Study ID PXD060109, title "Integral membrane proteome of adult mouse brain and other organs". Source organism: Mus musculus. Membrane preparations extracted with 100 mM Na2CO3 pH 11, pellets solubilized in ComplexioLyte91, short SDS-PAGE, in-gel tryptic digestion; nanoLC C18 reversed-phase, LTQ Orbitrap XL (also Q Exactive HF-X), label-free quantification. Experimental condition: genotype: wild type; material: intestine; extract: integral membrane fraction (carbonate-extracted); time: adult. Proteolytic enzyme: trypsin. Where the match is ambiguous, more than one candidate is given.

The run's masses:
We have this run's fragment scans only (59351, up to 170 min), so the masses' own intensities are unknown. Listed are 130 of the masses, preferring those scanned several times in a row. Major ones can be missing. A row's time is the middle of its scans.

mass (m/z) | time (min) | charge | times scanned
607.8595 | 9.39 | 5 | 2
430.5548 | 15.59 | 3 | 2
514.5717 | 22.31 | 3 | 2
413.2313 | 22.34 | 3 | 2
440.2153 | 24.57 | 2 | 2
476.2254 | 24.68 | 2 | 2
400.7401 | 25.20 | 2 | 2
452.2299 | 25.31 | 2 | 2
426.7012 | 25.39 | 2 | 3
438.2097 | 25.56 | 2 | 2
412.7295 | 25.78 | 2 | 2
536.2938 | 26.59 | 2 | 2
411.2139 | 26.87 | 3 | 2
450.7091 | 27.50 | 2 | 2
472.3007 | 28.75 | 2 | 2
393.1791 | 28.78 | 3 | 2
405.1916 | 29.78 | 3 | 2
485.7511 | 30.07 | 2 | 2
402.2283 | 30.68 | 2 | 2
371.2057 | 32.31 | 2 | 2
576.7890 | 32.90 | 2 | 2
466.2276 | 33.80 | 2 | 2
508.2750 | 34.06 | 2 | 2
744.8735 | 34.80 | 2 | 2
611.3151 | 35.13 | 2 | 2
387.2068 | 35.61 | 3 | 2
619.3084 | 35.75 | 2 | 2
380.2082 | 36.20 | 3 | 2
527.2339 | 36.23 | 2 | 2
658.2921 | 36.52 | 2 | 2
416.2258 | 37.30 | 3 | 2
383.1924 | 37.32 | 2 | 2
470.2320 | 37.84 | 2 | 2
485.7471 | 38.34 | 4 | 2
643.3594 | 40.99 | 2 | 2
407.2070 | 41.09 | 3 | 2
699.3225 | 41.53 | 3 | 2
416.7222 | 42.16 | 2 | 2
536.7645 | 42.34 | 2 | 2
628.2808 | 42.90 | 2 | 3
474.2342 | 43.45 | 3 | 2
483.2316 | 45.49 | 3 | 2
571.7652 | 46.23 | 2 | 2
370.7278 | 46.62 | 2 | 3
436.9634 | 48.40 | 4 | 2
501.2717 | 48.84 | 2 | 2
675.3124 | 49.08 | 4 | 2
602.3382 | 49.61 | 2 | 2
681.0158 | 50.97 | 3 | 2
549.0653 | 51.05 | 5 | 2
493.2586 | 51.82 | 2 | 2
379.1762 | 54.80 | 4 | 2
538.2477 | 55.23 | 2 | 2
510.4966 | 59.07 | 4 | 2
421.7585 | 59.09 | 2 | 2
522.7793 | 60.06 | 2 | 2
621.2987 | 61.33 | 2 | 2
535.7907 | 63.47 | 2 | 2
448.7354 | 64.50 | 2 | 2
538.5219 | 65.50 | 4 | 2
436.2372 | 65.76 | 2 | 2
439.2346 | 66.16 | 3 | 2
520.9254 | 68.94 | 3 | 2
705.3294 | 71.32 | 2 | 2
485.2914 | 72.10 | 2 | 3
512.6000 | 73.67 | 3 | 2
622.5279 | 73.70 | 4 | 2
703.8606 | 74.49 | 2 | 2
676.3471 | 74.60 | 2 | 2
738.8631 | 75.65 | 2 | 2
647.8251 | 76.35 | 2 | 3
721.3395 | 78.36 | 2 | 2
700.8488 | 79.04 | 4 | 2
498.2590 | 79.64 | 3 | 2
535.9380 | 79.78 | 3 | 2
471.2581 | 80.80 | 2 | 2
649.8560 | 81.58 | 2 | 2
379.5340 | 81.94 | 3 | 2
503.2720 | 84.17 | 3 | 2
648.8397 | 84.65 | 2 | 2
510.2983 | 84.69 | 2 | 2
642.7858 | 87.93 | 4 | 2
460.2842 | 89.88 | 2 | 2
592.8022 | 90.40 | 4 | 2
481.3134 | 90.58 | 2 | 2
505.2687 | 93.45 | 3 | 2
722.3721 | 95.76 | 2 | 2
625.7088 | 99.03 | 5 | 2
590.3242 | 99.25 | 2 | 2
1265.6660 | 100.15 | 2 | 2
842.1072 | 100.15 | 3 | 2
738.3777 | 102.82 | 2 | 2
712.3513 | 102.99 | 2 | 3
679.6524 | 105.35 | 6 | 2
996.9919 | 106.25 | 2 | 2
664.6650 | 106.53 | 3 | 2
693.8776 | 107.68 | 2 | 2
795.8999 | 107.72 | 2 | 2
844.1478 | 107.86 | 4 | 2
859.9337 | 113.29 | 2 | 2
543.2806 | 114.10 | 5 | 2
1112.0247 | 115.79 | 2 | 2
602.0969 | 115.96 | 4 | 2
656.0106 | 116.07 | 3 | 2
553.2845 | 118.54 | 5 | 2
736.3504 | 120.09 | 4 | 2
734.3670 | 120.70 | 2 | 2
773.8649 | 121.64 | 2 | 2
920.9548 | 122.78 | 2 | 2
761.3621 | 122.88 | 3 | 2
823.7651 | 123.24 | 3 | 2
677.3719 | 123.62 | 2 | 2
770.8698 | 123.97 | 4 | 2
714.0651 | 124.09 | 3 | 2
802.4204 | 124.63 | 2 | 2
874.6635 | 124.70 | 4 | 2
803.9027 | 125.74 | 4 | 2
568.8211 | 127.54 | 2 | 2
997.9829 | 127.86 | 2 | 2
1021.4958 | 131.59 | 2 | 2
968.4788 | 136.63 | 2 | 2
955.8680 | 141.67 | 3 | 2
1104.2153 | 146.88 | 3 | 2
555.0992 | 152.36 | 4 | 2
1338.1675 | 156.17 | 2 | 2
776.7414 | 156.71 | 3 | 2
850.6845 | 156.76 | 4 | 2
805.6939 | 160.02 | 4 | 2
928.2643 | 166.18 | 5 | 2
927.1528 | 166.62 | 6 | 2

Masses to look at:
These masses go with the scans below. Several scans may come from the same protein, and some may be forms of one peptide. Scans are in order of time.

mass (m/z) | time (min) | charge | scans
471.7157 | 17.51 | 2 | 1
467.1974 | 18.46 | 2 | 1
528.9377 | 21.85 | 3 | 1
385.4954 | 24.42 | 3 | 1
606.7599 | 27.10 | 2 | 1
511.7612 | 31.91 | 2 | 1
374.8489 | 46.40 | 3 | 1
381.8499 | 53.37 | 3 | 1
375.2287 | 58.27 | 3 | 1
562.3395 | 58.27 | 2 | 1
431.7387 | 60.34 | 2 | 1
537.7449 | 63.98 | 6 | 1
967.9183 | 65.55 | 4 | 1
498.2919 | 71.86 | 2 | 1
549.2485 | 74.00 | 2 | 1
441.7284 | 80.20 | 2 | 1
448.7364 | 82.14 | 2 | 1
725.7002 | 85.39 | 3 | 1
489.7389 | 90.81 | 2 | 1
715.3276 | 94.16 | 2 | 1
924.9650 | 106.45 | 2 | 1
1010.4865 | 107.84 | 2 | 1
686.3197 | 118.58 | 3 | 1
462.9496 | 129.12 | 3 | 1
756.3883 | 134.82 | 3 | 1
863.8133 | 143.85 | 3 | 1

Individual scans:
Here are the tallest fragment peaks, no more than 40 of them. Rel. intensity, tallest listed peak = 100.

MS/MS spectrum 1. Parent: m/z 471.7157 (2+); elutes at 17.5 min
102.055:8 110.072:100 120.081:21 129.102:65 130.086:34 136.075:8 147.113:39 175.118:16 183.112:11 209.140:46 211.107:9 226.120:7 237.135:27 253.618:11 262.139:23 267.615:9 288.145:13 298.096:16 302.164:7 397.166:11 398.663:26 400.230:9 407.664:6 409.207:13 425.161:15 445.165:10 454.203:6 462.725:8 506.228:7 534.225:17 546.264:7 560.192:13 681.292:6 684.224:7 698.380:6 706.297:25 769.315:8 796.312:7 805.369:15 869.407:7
Putative peptide: HVC[+57.0215]HFDK
Confidence: 99%
Other possibilities: none close
From: ATP-binding cassette sub-family C member 2 (Abcc2, Q8VI47)
Fragment assignments:
110.072,imm(H)
129.102,y_1-18
209.140,a_2
147.113,y_1
130.086,y_1-17
237.135,b_2
398.663,b_6^2+
706.297,y_5
262.139,y_2
120.081,imm(F)
534.225,b_4
298.096,internal C[+57.0215]H
805.369,y_6
560.192,internal C[+57.0215]HFD
409.207,y_3
397.166,b_3
445.165,internal C[+57.0215]HF
267.615,b_4^2+
506.228,a_4
546.264,y_4
796.312,b_6
681.292,b_5

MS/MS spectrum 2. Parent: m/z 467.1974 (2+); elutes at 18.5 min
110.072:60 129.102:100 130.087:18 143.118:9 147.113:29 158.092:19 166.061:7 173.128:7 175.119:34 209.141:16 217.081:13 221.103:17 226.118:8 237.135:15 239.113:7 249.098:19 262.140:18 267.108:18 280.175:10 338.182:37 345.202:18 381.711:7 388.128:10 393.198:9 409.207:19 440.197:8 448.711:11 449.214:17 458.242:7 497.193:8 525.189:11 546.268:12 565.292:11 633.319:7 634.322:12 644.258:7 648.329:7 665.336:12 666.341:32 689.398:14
Against scan 1, the neutral mass is about 9.04 Da lighter. Recurring here: scan 1's b_2, y_1, y_2, y_3 and y_4. Moved by the same mass: that scan's b_3 to 388.128, b_4 to 525.189.
Putative peptide: HVC[+47.9847]HFDK
Confidence: 90%
Other possibilities: none close
From: ATP-binding cassette sub-family C member 2 (Abcc2, Q8VI47)
Fragment assignments:
129.102,y_1-18
110.072,imm(H)
147.113,y_1
409.207,y_3
130.087,y_1-17
262.140,y_2
209.141,a_2
237.135,b_2
546.268,y_4
525.189,b_4
388.128,b_3
497.193,a_4

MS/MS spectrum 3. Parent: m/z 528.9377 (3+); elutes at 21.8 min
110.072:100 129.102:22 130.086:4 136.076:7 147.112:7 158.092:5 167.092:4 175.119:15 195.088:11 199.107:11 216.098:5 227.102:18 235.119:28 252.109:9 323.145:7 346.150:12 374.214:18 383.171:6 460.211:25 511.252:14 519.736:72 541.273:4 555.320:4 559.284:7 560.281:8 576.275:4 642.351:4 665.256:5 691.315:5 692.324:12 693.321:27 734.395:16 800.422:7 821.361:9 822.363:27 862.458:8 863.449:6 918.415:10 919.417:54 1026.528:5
Putative peptide: KSQQSPEGTSHGLTK
Confidence: 90%
Other possibilities: none close
From: ATP-binding cassette sub-family C member 2 (Abcc2, Q8VI47)
Fragment assignments:
110.072,imm(H)
129.102,y_1-18
199.107,b_2-17
800.422,y_8
559.284,b_5
147.112,y_1
1026.528,y_10
541.273,b_5-18
130.086,y_1-17
555.320,y_5
642.351,y_6

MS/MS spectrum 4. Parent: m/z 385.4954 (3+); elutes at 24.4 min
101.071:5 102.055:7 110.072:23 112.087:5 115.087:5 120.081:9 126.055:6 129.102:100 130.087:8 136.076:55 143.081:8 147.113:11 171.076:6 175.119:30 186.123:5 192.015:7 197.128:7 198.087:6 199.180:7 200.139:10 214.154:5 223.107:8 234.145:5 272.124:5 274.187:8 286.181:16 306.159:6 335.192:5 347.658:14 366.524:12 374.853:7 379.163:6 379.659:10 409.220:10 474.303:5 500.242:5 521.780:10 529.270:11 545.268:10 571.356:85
Putative peptide: ESYQM[+15.9949]GHMR
Confidence: 90%
Other possibilities: none close
From: Disintegrin and metalloproteinase domain-containing protein 10 (Adam10, O35598)
Fragment assignments:
136.076,imm(Y)
175.119,y_1
110.072,imm(H)
379.659,y_6-17^2+
102.055,a_1
379.163,internal SYQ
306.159,y_2
500.242,y_4
101.071,imm(Q)
112.087,imm(R-17)

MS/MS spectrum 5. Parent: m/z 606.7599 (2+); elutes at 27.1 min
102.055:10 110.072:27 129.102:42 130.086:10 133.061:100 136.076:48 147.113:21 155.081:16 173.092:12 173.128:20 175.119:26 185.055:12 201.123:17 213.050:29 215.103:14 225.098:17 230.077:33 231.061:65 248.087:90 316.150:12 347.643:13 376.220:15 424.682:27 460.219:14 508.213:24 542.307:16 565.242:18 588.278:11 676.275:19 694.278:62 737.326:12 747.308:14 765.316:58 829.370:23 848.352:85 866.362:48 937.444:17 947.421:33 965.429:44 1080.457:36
Putative peptide: HSGPEGEATVDN
Confidence: 99%
Other possibilities: none close
From: ATP-binding cassette sub-family C member 2 (Abcc2, Q8VI47)
Fragment assignments:
133.061,y_1
248.087,y_2
848.352,b_9-18
231.061,y_2-17
694.278,b_7
765.316,b_8
866.362,b_9
965.429,b_10
1080.457,b_11
947.421,b_10-18
230.077,y_2-18
424.682,b_9-18^2+
110.072,imm(H)
508.213,b_5
173.128,internal TV-28
676.275,b_7-18
565.242,b_6
201.123,internal TV
225.098,b_2
155.081,internal GP
747.308,b_8-18
215.103,internal VD
347.643,b_7^2+
173.092,internal AT
737.326,a_8
316.150,internal TVD
102.055,imm(E)

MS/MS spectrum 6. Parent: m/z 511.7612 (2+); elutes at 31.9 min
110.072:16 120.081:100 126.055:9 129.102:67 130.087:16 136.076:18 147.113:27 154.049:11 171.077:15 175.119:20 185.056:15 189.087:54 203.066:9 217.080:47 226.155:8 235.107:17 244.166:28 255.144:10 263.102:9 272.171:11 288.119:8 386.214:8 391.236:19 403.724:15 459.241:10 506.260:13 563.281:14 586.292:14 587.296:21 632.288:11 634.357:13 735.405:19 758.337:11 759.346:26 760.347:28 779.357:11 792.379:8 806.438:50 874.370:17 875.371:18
Putative peptide: SEATKDFPK
Confidence: 99%
Other possibilities: none close
From: ATP-binding cassette sub-family C member 2 (Abcc2, Q8VI47)
Fragment assignments:
120.081,imm(F)
129.102,y_1-18
189.087,a_2
806.438,y_7
217.080,b_2
244.166,y_2
147.113,y_1
735.405,y_6
391.236,y_3
235.107,internal DF-28
130.087,y_1-17
403.724,y_7^2+
506.260,y_4
634.357,y_5
779.357,b_7
632.288,b_6
459.241,y_8-18^2+
263.102,internal DF
226.155,y_2-18
288.119,b_3

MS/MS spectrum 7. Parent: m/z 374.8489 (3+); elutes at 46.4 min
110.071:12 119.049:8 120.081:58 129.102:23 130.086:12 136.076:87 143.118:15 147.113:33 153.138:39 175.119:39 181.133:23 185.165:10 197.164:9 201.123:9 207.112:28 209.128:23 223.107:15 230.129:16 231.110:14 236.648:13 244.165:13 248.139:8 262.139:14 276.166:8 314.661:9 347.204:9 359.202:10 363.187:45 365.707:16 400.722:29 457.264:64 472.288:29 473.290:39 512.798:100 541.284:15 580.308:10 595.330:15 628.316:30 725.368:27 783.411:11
Putative peptide: YSFPSGHATR
Confidence: 99%
Other possibilities: none close
From: Polyisoprenoid diphosphate/phosphate phosphohydrolase PLPP6 (Plpp6, Q9D4F2)
Fragment assignments:
136.076,imm(Y)
120.081,imm(F)
363.187,y_7^2+
175.119,y_1
628.316,y_6
725.368,y_7
223.107,a_2
541.284,y_5
262.139,y_5-18^2+
110.071,imm(H)
314.661,y_6^2+
347.204,y_3
276.166,y_2

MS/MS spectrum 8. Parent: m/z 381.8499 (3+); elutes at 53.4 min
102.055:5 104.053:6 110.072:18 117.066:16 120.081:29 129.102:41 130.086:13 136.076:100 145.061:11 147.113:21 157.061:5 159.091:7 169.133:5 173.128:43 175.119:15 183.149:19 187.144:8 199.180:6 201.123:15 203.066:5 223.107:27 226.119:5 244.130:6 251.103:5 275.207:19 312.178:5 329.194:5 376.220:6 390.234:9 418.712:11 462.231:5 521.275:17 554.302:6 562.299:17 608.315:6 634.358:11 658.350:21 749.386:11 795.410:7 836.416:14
Putative peptide: GSYSDLMDKK
Confidence: 99%
Other possibilities: none close
From: ATP-binding cassette sub-family C member 2 (Abcc2, Q8VI47)
Fragment assignments:
136.076,imm(Y)
129.102,y_1-18
223.107,internal SY-28
147.113,y_1
275.207,y_2
521.275,y_4
117.066,a_2
836.416,y_7
130.086,y_1-17
634.358,y_5
749.386,y_6
145.061,b_2
418.712,y_7^2+
390.234,y_3
244.130,internal DK
104.053,imm(M)
203.066,internal SD
251.103,internal SY

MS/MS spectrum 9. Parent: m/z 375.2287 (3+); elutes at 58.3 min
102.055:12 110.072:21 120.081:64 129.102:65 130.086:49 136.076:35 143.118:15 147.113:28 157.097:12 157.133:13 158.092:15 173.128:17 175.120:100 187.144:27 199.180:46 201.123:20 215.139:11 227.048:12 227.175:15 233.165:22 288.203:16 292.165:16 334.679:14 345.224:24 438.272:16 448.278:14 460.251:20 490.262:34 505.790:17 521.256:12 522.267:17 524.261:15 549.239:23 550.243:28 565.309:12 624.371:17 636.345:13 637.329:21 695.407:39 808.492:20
Putative peptide: TTIIASVYKK
Confidence: 98%
Other possibilities: none close
From: ATP-binding cassette sub-family C member 2 (Abcc2, Q8VI47)
Fragment assignments:
129.102,y_1-18
130.086,y_1-17
695.407,y_6
136.076,imm(Y)
147.113,y_1
808.492,y_7
624.371,y_5
438.272,y_3

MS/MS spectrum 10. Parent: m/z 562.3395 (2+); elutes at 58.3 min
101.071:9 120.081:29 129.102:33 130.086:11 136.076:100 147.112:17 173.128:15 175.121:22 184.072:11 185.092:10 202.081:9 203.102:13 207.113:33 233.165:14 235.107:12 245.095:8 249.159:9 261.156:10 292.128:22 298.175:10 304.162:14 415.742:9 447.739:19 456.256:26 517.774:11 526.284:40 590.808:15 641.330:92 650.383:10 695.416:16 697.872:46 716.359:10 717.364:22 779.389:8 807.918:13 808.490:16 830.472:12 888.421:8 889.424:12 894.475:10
The same neutral mass as scan 9, at another charge and at about the same time. The peaks in common include that scan's y_1, y_6 and y_7.
Putative peptide: TTIIASVYKK
Confidence: 90%
Other possibilities: none close
From: ATP-binding cassette sub-family C member 2 (Abcc2, Q8VI47)
Fragment assignments:
136.076,imm(Y)
129.102,y_1-18
147.112,y_1
808.490,y_7
695.416,y_6
203.102,b_2
130.086,y_1-17
298.175,b_3-18
185.092,b_2-18

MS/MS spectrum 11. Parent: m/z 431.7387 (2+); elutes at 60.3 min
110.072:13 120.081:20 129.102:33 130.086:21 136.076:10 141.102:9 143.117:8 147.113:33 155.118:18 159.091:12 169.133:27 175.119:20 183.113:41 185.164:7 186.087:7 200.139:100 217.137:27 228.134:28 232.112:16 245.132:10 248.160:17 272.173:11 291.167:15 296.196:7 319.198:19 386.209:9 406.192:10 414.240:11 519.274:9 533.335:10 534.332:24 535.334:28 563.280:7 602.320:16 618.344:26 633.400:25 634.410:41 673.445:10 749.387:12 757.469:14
Putative peptide: IMVLDSGK
Confidence: 99%
Other possibilities: none close
From: ATP-binding cassette sub-family C member 2 (Abcc2, Q8VI47)
Fragment assignments:
147.113,y_1
129.102,y_1-18
217.137,a_2
618.344,y_6
130.086,y_1-17
291.167,y_3
749.387,y_7
406.192,y_4
245.132,b_2
519.274,y_5

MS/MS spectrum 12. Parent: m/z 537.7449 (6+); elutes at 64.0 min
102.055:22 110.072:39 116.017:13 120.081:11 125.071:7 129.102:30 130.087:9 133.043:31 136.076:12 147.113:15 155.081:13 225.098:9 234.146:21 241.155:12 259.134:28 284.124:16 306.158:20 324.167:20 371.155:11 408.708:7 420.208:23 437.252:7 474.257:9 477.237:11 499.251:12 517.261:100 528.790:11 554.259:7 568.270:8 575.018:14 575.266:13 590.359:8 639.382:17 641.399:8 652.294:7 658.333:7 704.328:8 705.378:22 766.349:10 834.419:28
Putative peptide: VSHITFAHEVGHNFGSPHDSGTEC[+57.0215]TPGESK
Confidence: 90%
Other possibilities: none close
From: Disintegrin and metalloproteinase domain-containing protein 10 (Adam10, O35598)
Fragment assignments:
517.261,y_5
110.072,imm(H)
133.043,imm(C(cam))
129.102,y_1-18
259.134,y_5^2+
420.208,y_4
102.055,imm(E)
234.146,y_2
324.167,b_3
306.158,b_3-18
284.124,internal PGE
147.113,y_1
155.081,internal PG
499.251,y_5-18
477.237,b_13^3+
120.081,imm(F)
371.155,internal PGES
130.087,y_1-17
225.098,internal SH
658.333,b_12^2+
437.252,b_4

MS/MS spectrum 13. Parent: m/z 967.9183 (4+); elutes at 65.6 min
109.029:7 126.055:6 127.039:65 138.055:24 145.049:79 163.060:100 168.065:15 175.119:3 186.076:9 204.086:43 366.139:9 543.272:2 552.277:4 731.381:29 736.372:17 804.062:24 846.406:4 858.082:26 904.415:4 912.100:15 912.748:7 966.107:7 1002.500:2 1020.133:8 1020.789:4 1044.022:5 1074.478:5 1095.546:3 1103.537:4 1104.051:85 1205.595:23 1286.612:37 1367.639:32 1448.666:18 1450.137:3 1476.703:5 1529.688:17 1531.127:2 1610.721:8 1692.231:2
Putative peptide: IRIN[+1864.6342]TTSDEKDPTNPFR
Confidence: 90%
Other possibilities: none close
From: Disintegrin and metalloproteinase domain-containing protein 10 (Adam10, O35598)
Fragment assignments:
1104.051,Y1^2+
204.086,oxonium HexNAc
1286.612,Y3^2+
1367.639,Y4^2+
731.381,y_6
858.082,Y3^3+
138.055,oxonium HexNAc fragment
804.062,Y2^3+
1205.595,Y2^2+
1448.666,Y5^2+
736.372,b_13^2+
912.100,Y4^3+
168.065,oxonium HexNAc-2H2O
366.139,oxonium HexHexNAc
186.076,oxonium HexNAc-H2O
966.107,Y5^3+
552.277,y_9^2+
846.406,y_7
1103.537,y_9
175.119,y_1
1002.500,Y0^2+
543.272,y_9-18^2+

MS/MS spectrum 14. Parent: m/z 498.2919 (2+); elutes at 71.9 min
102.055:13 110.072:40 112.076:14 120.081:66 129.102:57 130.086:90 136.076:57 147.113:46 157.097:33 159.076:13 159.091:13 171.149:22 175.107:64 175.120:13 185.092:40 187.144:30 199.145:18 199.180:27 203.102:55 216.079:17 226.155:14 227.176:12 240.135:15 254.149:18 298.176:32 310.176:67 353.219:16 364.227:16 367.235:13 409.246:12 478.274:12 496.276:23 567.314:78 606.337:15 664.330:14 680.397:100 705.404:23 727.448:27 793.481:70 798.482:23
Relative to scan 9, this peptide measures about 128.10 Da lighter. The peaks in common include scan 9's y_1. Shifted by that mass: that scan's y_3 to 310.176 (y_2 here), y_5 to 496.276 (y_4 here), y_6 to 567.314 (y_5 here), y_7 to 680.397 (y_6 here).
Putative peptide: TTIIASVYK
Confidence: 99%
Other possibilities: none close
From: ATP-binding cassette sub-family C member 2 (Abcc2, Q8VI47)
Fragment assignments:
680.397,y_6
130.086,y_1-17
567.314,y_5
793.481,y_7
310.176,y_2
175.107,a_2
136.076,imm(Y)
129.102,y_1-18
203.102,b_2
147.113,y_1
185.092,b_2-18
298.176,b_3-18
199.180,internal II-28
496.276,y_4
159.076,internal AS
227.176,internal II
409.246,y_3

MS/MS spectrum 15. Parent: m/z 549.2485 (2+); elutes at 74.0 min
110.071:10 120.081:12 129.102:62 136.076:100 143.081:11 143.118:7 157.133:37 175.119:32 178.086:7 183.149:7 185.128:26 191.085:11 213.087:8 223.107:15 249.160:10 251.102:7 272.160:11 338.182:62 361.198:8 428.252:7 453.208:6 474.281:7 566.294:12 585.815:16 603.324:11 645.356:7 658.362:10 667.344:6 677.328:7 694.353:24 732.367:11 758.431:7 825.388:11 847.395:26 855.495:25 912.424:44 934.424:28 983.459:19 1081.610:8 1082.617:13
Putative peptide: YSDEEIWR
Confidence: 99%
Other possibilities: none close
From: ATP-binding cassette sub-family C member 2 (Abcc2, Q8VI47)
Fragment assignments:
136.076,imm(Y)
175.119,y_1
934.424,y_7
847.395,y_6
223.107,a_2
732.367,y_5
603.324,y_4
361.198,y_2
474.281,y_3
251.102,b_2
Probable second peptide in the scan: LASMQLDYR (2+), giving b_2 185.128, b_3 272.160, y_2 338.182, y_3 453.208, y_4 566.294, y_5 694.353, y_6 825.388, y_7 912.424, y_8 983.459

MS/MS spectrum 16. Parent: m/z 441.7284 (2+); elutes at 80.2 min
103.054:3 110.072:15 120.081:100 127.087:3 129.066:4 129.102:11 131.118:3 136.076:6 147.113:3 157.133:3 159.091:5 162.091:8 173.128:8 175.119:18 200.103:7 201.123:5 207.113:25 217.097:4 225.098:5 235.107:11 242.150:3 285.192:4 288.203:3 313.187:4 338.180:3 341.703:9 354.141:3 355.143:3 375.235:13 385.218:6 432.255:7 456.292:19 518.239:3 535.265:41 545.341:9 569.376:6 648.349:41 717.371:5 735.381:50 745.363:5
Putative peptide: FSLC[+57.0215]SIR
Confidence: 99%
Other possibilities: none close
From: Disintegrin and metalloproteinase domain-containing protein 10 (Adam10, O35598)
Fragment assignments:
120.081,imm(F)
735.381,y_6
535.265,y_4
648.349,y_5
207.113,a_2
175.119,y_1
375.235,y_3
235.107,b_2
173.128,internal SL-28
201.123,internal SL
717.371,y_6-18
217.097,b_2-18
518.239,y_4-17
288.203,y_2

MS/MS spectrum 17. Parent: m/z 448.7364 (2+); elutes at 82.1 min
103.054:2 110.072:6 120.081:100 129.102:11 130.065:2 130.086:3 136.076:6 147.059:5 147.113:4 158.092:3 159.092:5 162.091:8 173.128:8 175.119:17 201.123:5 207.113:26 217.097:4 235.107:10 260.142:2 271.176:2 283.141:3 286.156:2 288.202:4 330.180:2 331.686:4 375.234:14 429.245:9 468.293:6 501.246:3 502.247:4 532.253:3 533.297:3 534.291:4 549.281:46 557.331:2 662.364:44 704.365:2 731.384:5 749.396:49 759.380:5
Against scan 16, this peptide measures about 14.02 Da heavier. The peaks in common include scan 16's b_2, y_1, y_2 and y_3. Shifted by that mass: scan 16's y_4 to 549.281, y_5 to 662.364, y_6 to 749.396.
Putative peptide: FSLC[+71.0371]SIR
Confidence: 90%
Other possibilities: none close
From: Disintegrin and metalloproteinase domain-containing protein 10 (Adam10, O35598)
Fragment assignments:
120.081,imm(F)
749.396,y_6
549.281,y_4
662.364,y_5
207.113,a_2
175.119,y_1
375.234,y_3
235.107,b_2
173.128,internal SL-28
731.384,y_6-18
201.123,internal SL
217.097,b_2-18
288.202,y_2
331.686,y_5^2+
158.092,y_1-17
532.253,y_4-17
271.176,y_2-17
330.180,b_3-18

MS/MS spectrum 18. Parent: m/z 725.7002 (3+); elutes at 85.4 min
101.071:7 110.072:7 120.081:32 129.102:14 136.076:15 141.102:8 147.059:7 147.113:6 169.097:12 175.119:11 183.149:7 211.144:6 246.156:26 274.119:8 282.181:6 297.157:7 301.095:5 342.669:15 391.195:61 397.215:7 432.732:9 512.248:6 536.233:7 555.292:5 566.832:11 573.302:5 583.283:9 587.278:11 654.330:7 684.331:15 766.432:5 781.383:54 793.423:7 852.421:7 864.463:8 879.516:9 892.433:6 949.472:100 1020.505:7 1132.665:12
Putative peptide: GSFPLAASGPAQAAPAPPPEDAR
Confidence: 90%
Other possibilities: none close
From: Polyisoprenoid diphosphate/phosphate phosphohydrolase PLPP6 (Plpp6, Q9D4F2)
Fragment assignments:
949.472,y_9
391.195,y_7^2+
781.383,y_7
120.081,imm(F)
246.156,y_2
342.669,y_6^2+
684.331,y_6
169.097,internal PA
587.278,y_5
175.119,y_1
141.102,internal PA-28
274.119,b_3-18
852.421,y_8
536.233,internal PPPED
101.071,imm(Q)
297.157,internal PAQ
1020.505,y_10
183.149,internal PL-28
211.144,internal PL
282.181,internal PLA
573.302,b_6
555.292,b_6-18

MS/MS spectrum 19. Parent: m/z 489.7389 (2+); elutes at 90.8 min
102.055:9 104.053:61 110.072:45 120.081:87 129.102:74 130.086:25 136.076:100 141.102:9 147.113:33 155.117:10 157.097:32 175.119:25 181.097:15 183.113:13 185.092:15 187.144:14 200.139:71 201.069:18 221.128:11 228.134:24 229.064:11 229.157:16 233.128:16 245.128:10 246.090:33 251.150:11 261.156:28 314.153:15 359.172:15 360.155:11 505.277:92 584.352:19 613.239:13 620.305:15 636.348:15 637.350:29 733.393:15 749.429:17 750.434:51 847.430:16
Putative peptide: MNLDPFNK
Confidence: 99%
Other possibilities: none close
From: ATP-binding cassette sub-family C member 2 (Abcc2, Q8VI47)
Fragment assignments:
505.277,y_4
120.081,imm(F)
129.102,y_1-18
104.053,imm(M)
147.113,y_1
246.090,b_2
261.156,y_2
130.086,y_1-17
847.430,y_7
620.305,y_5
733.393,y_6
359.172,b_3
229.064,b_2-17
360.155,internal DPF

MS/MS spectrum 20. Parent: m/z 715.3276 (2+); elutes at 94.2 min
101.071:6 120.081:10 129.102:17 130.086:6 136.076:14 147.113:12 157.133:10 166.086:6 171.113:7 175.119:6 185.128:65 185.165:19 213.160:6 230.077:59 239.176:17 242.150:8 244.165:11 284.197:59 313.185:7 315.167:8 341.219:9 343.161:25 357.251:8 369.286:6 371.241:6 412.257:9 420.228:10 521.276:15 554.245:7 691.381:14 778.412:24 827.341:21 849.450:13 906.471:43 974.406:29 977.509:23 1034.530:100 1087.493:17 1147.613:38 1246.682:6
Putative peptide: DNILFGSEYDEK
Confidence: 99%
Other possibilities: none close
From: ATP-binding cassette sub-family C member 2 (Abcc2, Q8VI47)
Fragment assignments:
230.077,b_2
974.406,y_8
343.161,b_3
827.341,y_7
129.102,y_1-18
1087.493,y_9
136.076,imm(Y)
147.113,y_1
120.081,imm(F)
341.219,internal NIL
315.167,a_3
554.245,y_4
130.086,y_1-17
Probable second peptide in the scan: IAVIGAGASGLTC[+57.0215]IK (2+), giving b_2 185.128, b_3 284.197, y_3 420.228, y_4 521.276, y_6 691.381, y_7 778.412, y_8 849.450, y_9 906.471, y_10 977.509, y_11 1034.530, y_12 1147.613, y_13 1246.682

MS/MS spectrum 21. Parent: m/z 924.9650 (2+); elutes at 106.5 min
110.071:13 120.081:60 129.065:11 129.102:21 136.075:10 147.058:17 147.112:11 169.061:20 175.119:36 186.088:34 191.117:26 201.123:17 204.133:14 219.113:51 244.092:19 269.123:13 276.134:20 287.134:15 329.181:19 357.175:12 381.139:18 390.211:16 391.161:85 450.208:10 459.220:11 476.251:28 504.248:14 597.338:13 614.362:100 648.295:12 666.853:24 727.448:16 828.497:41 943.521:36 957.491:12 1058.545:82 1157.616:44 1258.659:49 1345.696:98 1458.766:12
Putative peptide: FAGDISTVDDTLPQTLR
Confidence: 90%
Other possibilities: none close
From: ATP-binding cassette sub-family C member 2 (Abcc2, Q8VI47)
Fragment assignments:
614.362,y_5
1345.696,y_12
391.161,b_4
1058.545,y_9
120.081,imm(F)
219.113,b_2
1258.659,y_11
1157.616,y_10
828.497,y_7
943.521,y_8
175.119,y_1
476.251,a_5
191.117,a_2
276.134,b_3
244.092,internal AGD
201.123,internal IS
727.448,y_6
504.248,b_5
597.338,y_5-17
357.175,internal AGDI
129.065,internal AG

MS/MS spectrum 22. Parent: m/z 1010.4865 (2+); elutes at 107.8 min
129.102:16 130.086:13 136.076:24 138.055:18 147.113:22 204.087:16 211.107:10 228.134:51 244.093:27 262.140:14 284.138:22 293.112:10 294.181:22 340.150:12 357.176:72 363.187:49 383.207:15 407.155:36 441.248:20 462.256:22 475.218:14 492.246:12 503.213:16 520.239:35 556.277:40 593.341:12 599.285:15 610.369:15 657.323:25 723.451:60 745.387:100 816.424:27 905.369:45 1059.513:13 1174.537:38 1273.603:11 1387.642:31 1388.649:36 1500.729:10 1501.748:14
Putative peptide: INEYINVDNEAPWVTDK
Confidence: 99%
Other possibilities: none close
From: ATP-binding cassette sub-family C member 2 (Abcc2, Q8VI47)
Fragment assignments:
745.387,y_6
357.176,b_3
228.134,b_2
363.187,y_3
1174.537,y_10
407.155,internal NEY
1388.649,y_12 isotope
520.239,b_4
1387.642,y_12
244.093,internal NE
816.424,y_7
136.076,imm(Y)
284.138,internal PW
147.113,y_1
462.256,y_4
129.102,y_1-18
503.213,b_4-17
383.207,internal PWV
599.285,internal PWVTD
262.140,y_2
1059.513,y_9
130.086,y_1-17
492.246,a_4
340.150,b_3-17
1273.603,y_11
1500.729,y_13
211.107,b_2-17
293.112,internal EY

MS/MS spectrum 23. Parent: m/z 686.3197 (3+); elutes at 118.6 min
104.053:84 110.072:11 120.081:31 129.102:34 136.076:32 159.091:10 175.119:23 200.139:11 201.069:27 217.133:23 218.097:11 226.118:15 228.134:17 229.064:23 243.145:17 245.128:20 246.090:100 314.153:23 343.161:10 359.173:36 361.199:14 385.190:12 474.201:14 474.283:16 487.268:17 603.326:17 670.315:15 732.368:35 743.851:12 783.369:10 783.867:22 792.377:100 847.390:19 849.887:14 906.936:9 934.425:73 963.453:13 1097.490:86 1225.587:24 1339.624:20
Compared with scan 15, the neutral mass is about 959.45 Da heavier. Shared peaks include that scan's y_1, y_2, y_3, y_4, y_5, y_6 and y_7.
Putative peptide: MNLDPFNKYSDEEIWR
Confidence: 99%
Other possibilities: none close
From: ATP-binding cassette sub-family C member 2 (Abcc2, Q8VI47)
Fragment assignments:
246.090,b_2
792.377,y_12^2+
1097.490,y_8
104.053,imm(M)
934.425,y_7
359.173,b_3
732.368,y_5
136.076,imm(Y)
120.081,imm(F)
1225.587,y_9
175.119,y_1
229.064,b_2-17
217.133,internal PF-28
783.867,y_12-17^2+
1339.624,y_10
245.128,internal PF
847.390,y_6
228.134,internal NL
243.145,internal NK
603.326,y_4
487.268,internal PFNK
474.283,y_3
670.315,y_10^2+
474.201,b_4
849.887,y_13^2+
361.199,y_2
963.453,y_15^2+
743.851,y_11^2+
200.139,internal NL-28
218.097,a_2
343.161,internal NLD
159.091,imm(W)
783.369,y_12-18^2+

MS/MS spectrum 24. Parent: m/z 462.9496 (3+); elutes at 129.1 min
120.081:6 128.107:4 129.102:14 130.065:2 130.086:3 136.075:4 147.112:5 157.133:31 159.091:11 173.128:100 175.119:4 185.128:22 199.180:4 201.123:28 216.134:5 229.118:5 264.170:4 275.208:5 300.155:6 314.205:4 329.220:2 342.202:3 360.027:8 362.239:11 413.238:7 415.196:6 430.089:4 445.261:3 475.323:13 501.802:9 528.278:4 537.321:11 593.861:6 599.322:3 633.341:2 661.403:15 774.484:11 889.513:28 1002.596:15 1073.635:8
Putative peptide: SLLAIDLWLSKK
Confidence: 99%
Other possibilities: none close
From: Polyisoprenoid diphosphate/phosphate phosphohydrolase PLPP6 (Plpp6, Q9D4F2)
Fragment assignments:
173.128,a_2
157.133,internal LA-28
889.513,y_7
201.123,b_2
185.128,internal LA
661.403,y_5
1002.596,y_8
129.102,y_1-18
475.323,y_4
159.091,imm(W)
362.239,y_3
774.484,y_6
537.321,y_9^2+
501.802,y_8^2+
1073.635,y_9
413.238,internal LAID
593.861,y_10^2+
300.155,internal AID
415.196,internal DLW
147.112,y_1
216.134,internal SK
229.118,internal ID
275.208,y_2
528.278,internal IDLW
314.205,b_3
130.086,y_1-17
342.202,internal IDL
445.261,y_7^2+
329.220,internal LSK

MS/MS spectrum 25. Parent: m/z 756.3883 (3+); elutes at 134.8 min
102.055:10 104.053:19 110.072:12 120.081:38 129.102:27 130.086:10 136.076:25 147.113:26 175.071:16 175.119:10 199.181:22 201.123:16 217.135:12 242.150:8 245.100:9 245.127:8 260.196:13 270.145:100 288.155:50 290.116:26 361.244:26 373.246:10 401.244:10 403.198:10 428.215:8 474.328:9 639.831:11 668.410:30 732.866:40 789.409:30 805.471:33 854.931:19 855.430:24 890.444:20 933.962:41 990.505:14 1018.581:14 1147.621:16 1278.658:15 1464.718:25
Putative peptide: SSLISAMLGEMENVHGHITIK
Confidence: 99%
Other possibilities: none close
From: ATP-binding cassette sub-family C member 2 (Abcc2, Q8VI47)
Fragment assignments:
270.145,b_3-18
288.155,b_3
933.962,y_17^2+
732.866,y_13^2+
805.471,y_7
789.409,y_14^2+
668.410,y_6
129.102,y_1-18
361.244,y_3
290.116,internal SAM
147.113,y_1
1464.718,y_13
855.430,y_15^2+ isotope
890.444,y_16^2+
854.931,y_15^2+
104.053,imm(M)
1147.621,y_10
175.071,b_2
201.123,internal SL
1278.658,y_11
990.505,y_18^2+
1018.581,y_9
260.196,y_2
110.072,imm(H)
639.831,y_11^2+
130.086,y_1-17
403.198,internal ISAM
373.246,a_4
102.055,imm(E)
401.244,b_4
474.328,y_4

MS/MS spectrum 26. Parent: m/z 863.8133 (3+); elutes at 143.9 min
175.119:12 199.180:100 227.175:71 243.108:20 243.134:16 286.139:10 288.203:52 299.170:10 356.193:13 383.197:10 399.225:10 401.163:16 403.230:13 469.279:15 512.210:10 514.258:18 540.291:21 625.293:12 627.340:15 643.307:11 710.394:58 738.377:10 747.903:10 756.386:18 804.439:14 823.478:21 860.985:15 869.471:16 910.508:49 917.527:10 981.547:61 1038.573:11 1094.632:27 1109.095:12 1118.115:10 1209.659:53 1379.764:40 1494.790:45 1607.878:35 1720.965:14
Putative peptide: ILESAGGQIIIDGIDIASIGLHDLR
Confidence: 99%
Other possibilities: none close
From: ATP-binding cassette sub-family C member 2 (Abcc2, Q8VI47)
Fragment assignments:
199.180,a_2
227.175,b_2
981.547,y_9
710.394,y_6
1209.659,y_11
288.203,y_2
910.508,y_8
1494.790,y_14
1379.764,y_13
1607.878,y_15
1094.632,y_10
540.291,y_4
823.478,y_7
243.108,internal GGQ
756.386,b_8
869.471,b_9
243.134,internal LE
860.985,y_16^2+
1720.965,y_16
804.439,y_15^2+
403.230,y_3
356.193,internal GGQI
1109.095,y_22-17^2+
175.119,y_1
1038.573,y_20^2+
747.903,y_14^2+
286.139,internal IDG
917.527,y_17^2+
738.377,b_8-18
399.225,internal IIDG
299.170,internal GQI

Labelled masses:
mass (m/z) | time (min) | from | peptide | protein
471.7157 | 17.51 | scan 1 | HVC[+57.0215]HFDK | Abcc2
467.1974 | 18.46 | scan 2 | HVC[+47.9847]HFDK | Abcc2
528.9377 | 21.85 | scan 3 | KSQQSPEGTSHGLTK | Abcc2
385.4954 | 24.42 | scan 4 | ESYQM[+15.9949]GHMR | Adam10
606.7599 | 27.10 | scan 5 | HSGPEGEATVDN | Abcc2
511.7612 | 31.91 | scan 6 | SEATKDFPK | Abcc2
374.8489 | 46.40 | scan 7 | YSFPSGHATR | Plpp6
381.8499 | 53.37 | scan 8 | GSYSDLMDKK | Abcc2
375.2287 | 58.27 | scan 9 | TTIIASVYKK | Abcc2
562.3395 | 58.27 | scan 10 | TTIIASVYKK | Abcc2
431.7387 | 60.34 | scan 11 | IMVLDSGK | Abcc2
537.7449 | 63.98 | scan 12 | VSHITFAHEVGHNFGSPHDSGTEC[+57.0215]TPGESK | Adam10
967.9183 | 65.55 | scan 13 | IRIN[+1864.6342]TTSDEKDPTNPFR | Adam10
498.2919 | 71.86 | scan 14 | TTIIASVYK | Abcc2
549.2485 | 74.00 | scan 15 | YSDEEIWR | Abcc2
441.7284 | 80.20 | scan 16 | FSLC[+57.0215]SIR | Adam10
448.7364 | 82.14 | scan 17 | FSLC[+71.0371]SIR | Adam10
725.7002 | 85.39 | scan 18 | GSFPLAASGPAQAAPAPPPEDAR | Plpp6
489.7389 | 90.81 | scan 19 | MNLDPFNK | Abcc2
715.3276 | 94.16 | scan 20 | DNILFGSEYDEK | Abcc2
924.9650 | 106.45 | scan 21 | FAGDISTVDDTLPQTLR | Abcc2
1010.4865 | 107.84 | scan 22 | INEYINVDNEAPWVTDK | Abcc2
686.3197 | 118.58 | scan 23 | MNLDPFNKYSDEEIWR | Abcc2
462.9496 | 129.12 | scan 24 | SLLAIDLWLSKK | Plpp6
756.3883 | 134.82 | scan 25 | SSLISAMLGEMENVHGHITIK | Abcc2
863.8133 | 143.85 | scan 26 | ILESAGGQIIIDGIDIASIGLHDLR | Abcc2

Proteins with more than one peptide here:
- Scans 1, 2, 3, 5, 6, 8, 9, 10, 11, 14, 15, 19, 20, 21, 22, 23, 25 and 26: 16 peptides of ATP-binding cassette sub-family C member 2 (Abcc2, Q8VI47). These scans cover residues 262-276, 297-305, 392-401, 627-633, 676-696, 715-726, 841-850, 863-874, 1082-1098, 1270-1286, 1348-1372, 1391-1406 and 1502-1509 of its 1543 residues.
- Scans 4, 12, 13, 16 and 17: 4 peptides of Disintegrin and metalloproteinase domain-containing protein 10 (Adam10, O35598). These scans cover residues 276-292, 377-406, 433-439 and 740-748 of its 749 residues.
- Scans 7, 18 and 24: 3 peptides of Polyisoprenoid diphosphate/phosphate phosphohydrolase PLPP6 (Plpp6, Q9D4F2). These scans cover residues 66-88, 102-113 and 205-214 of its 292 residues.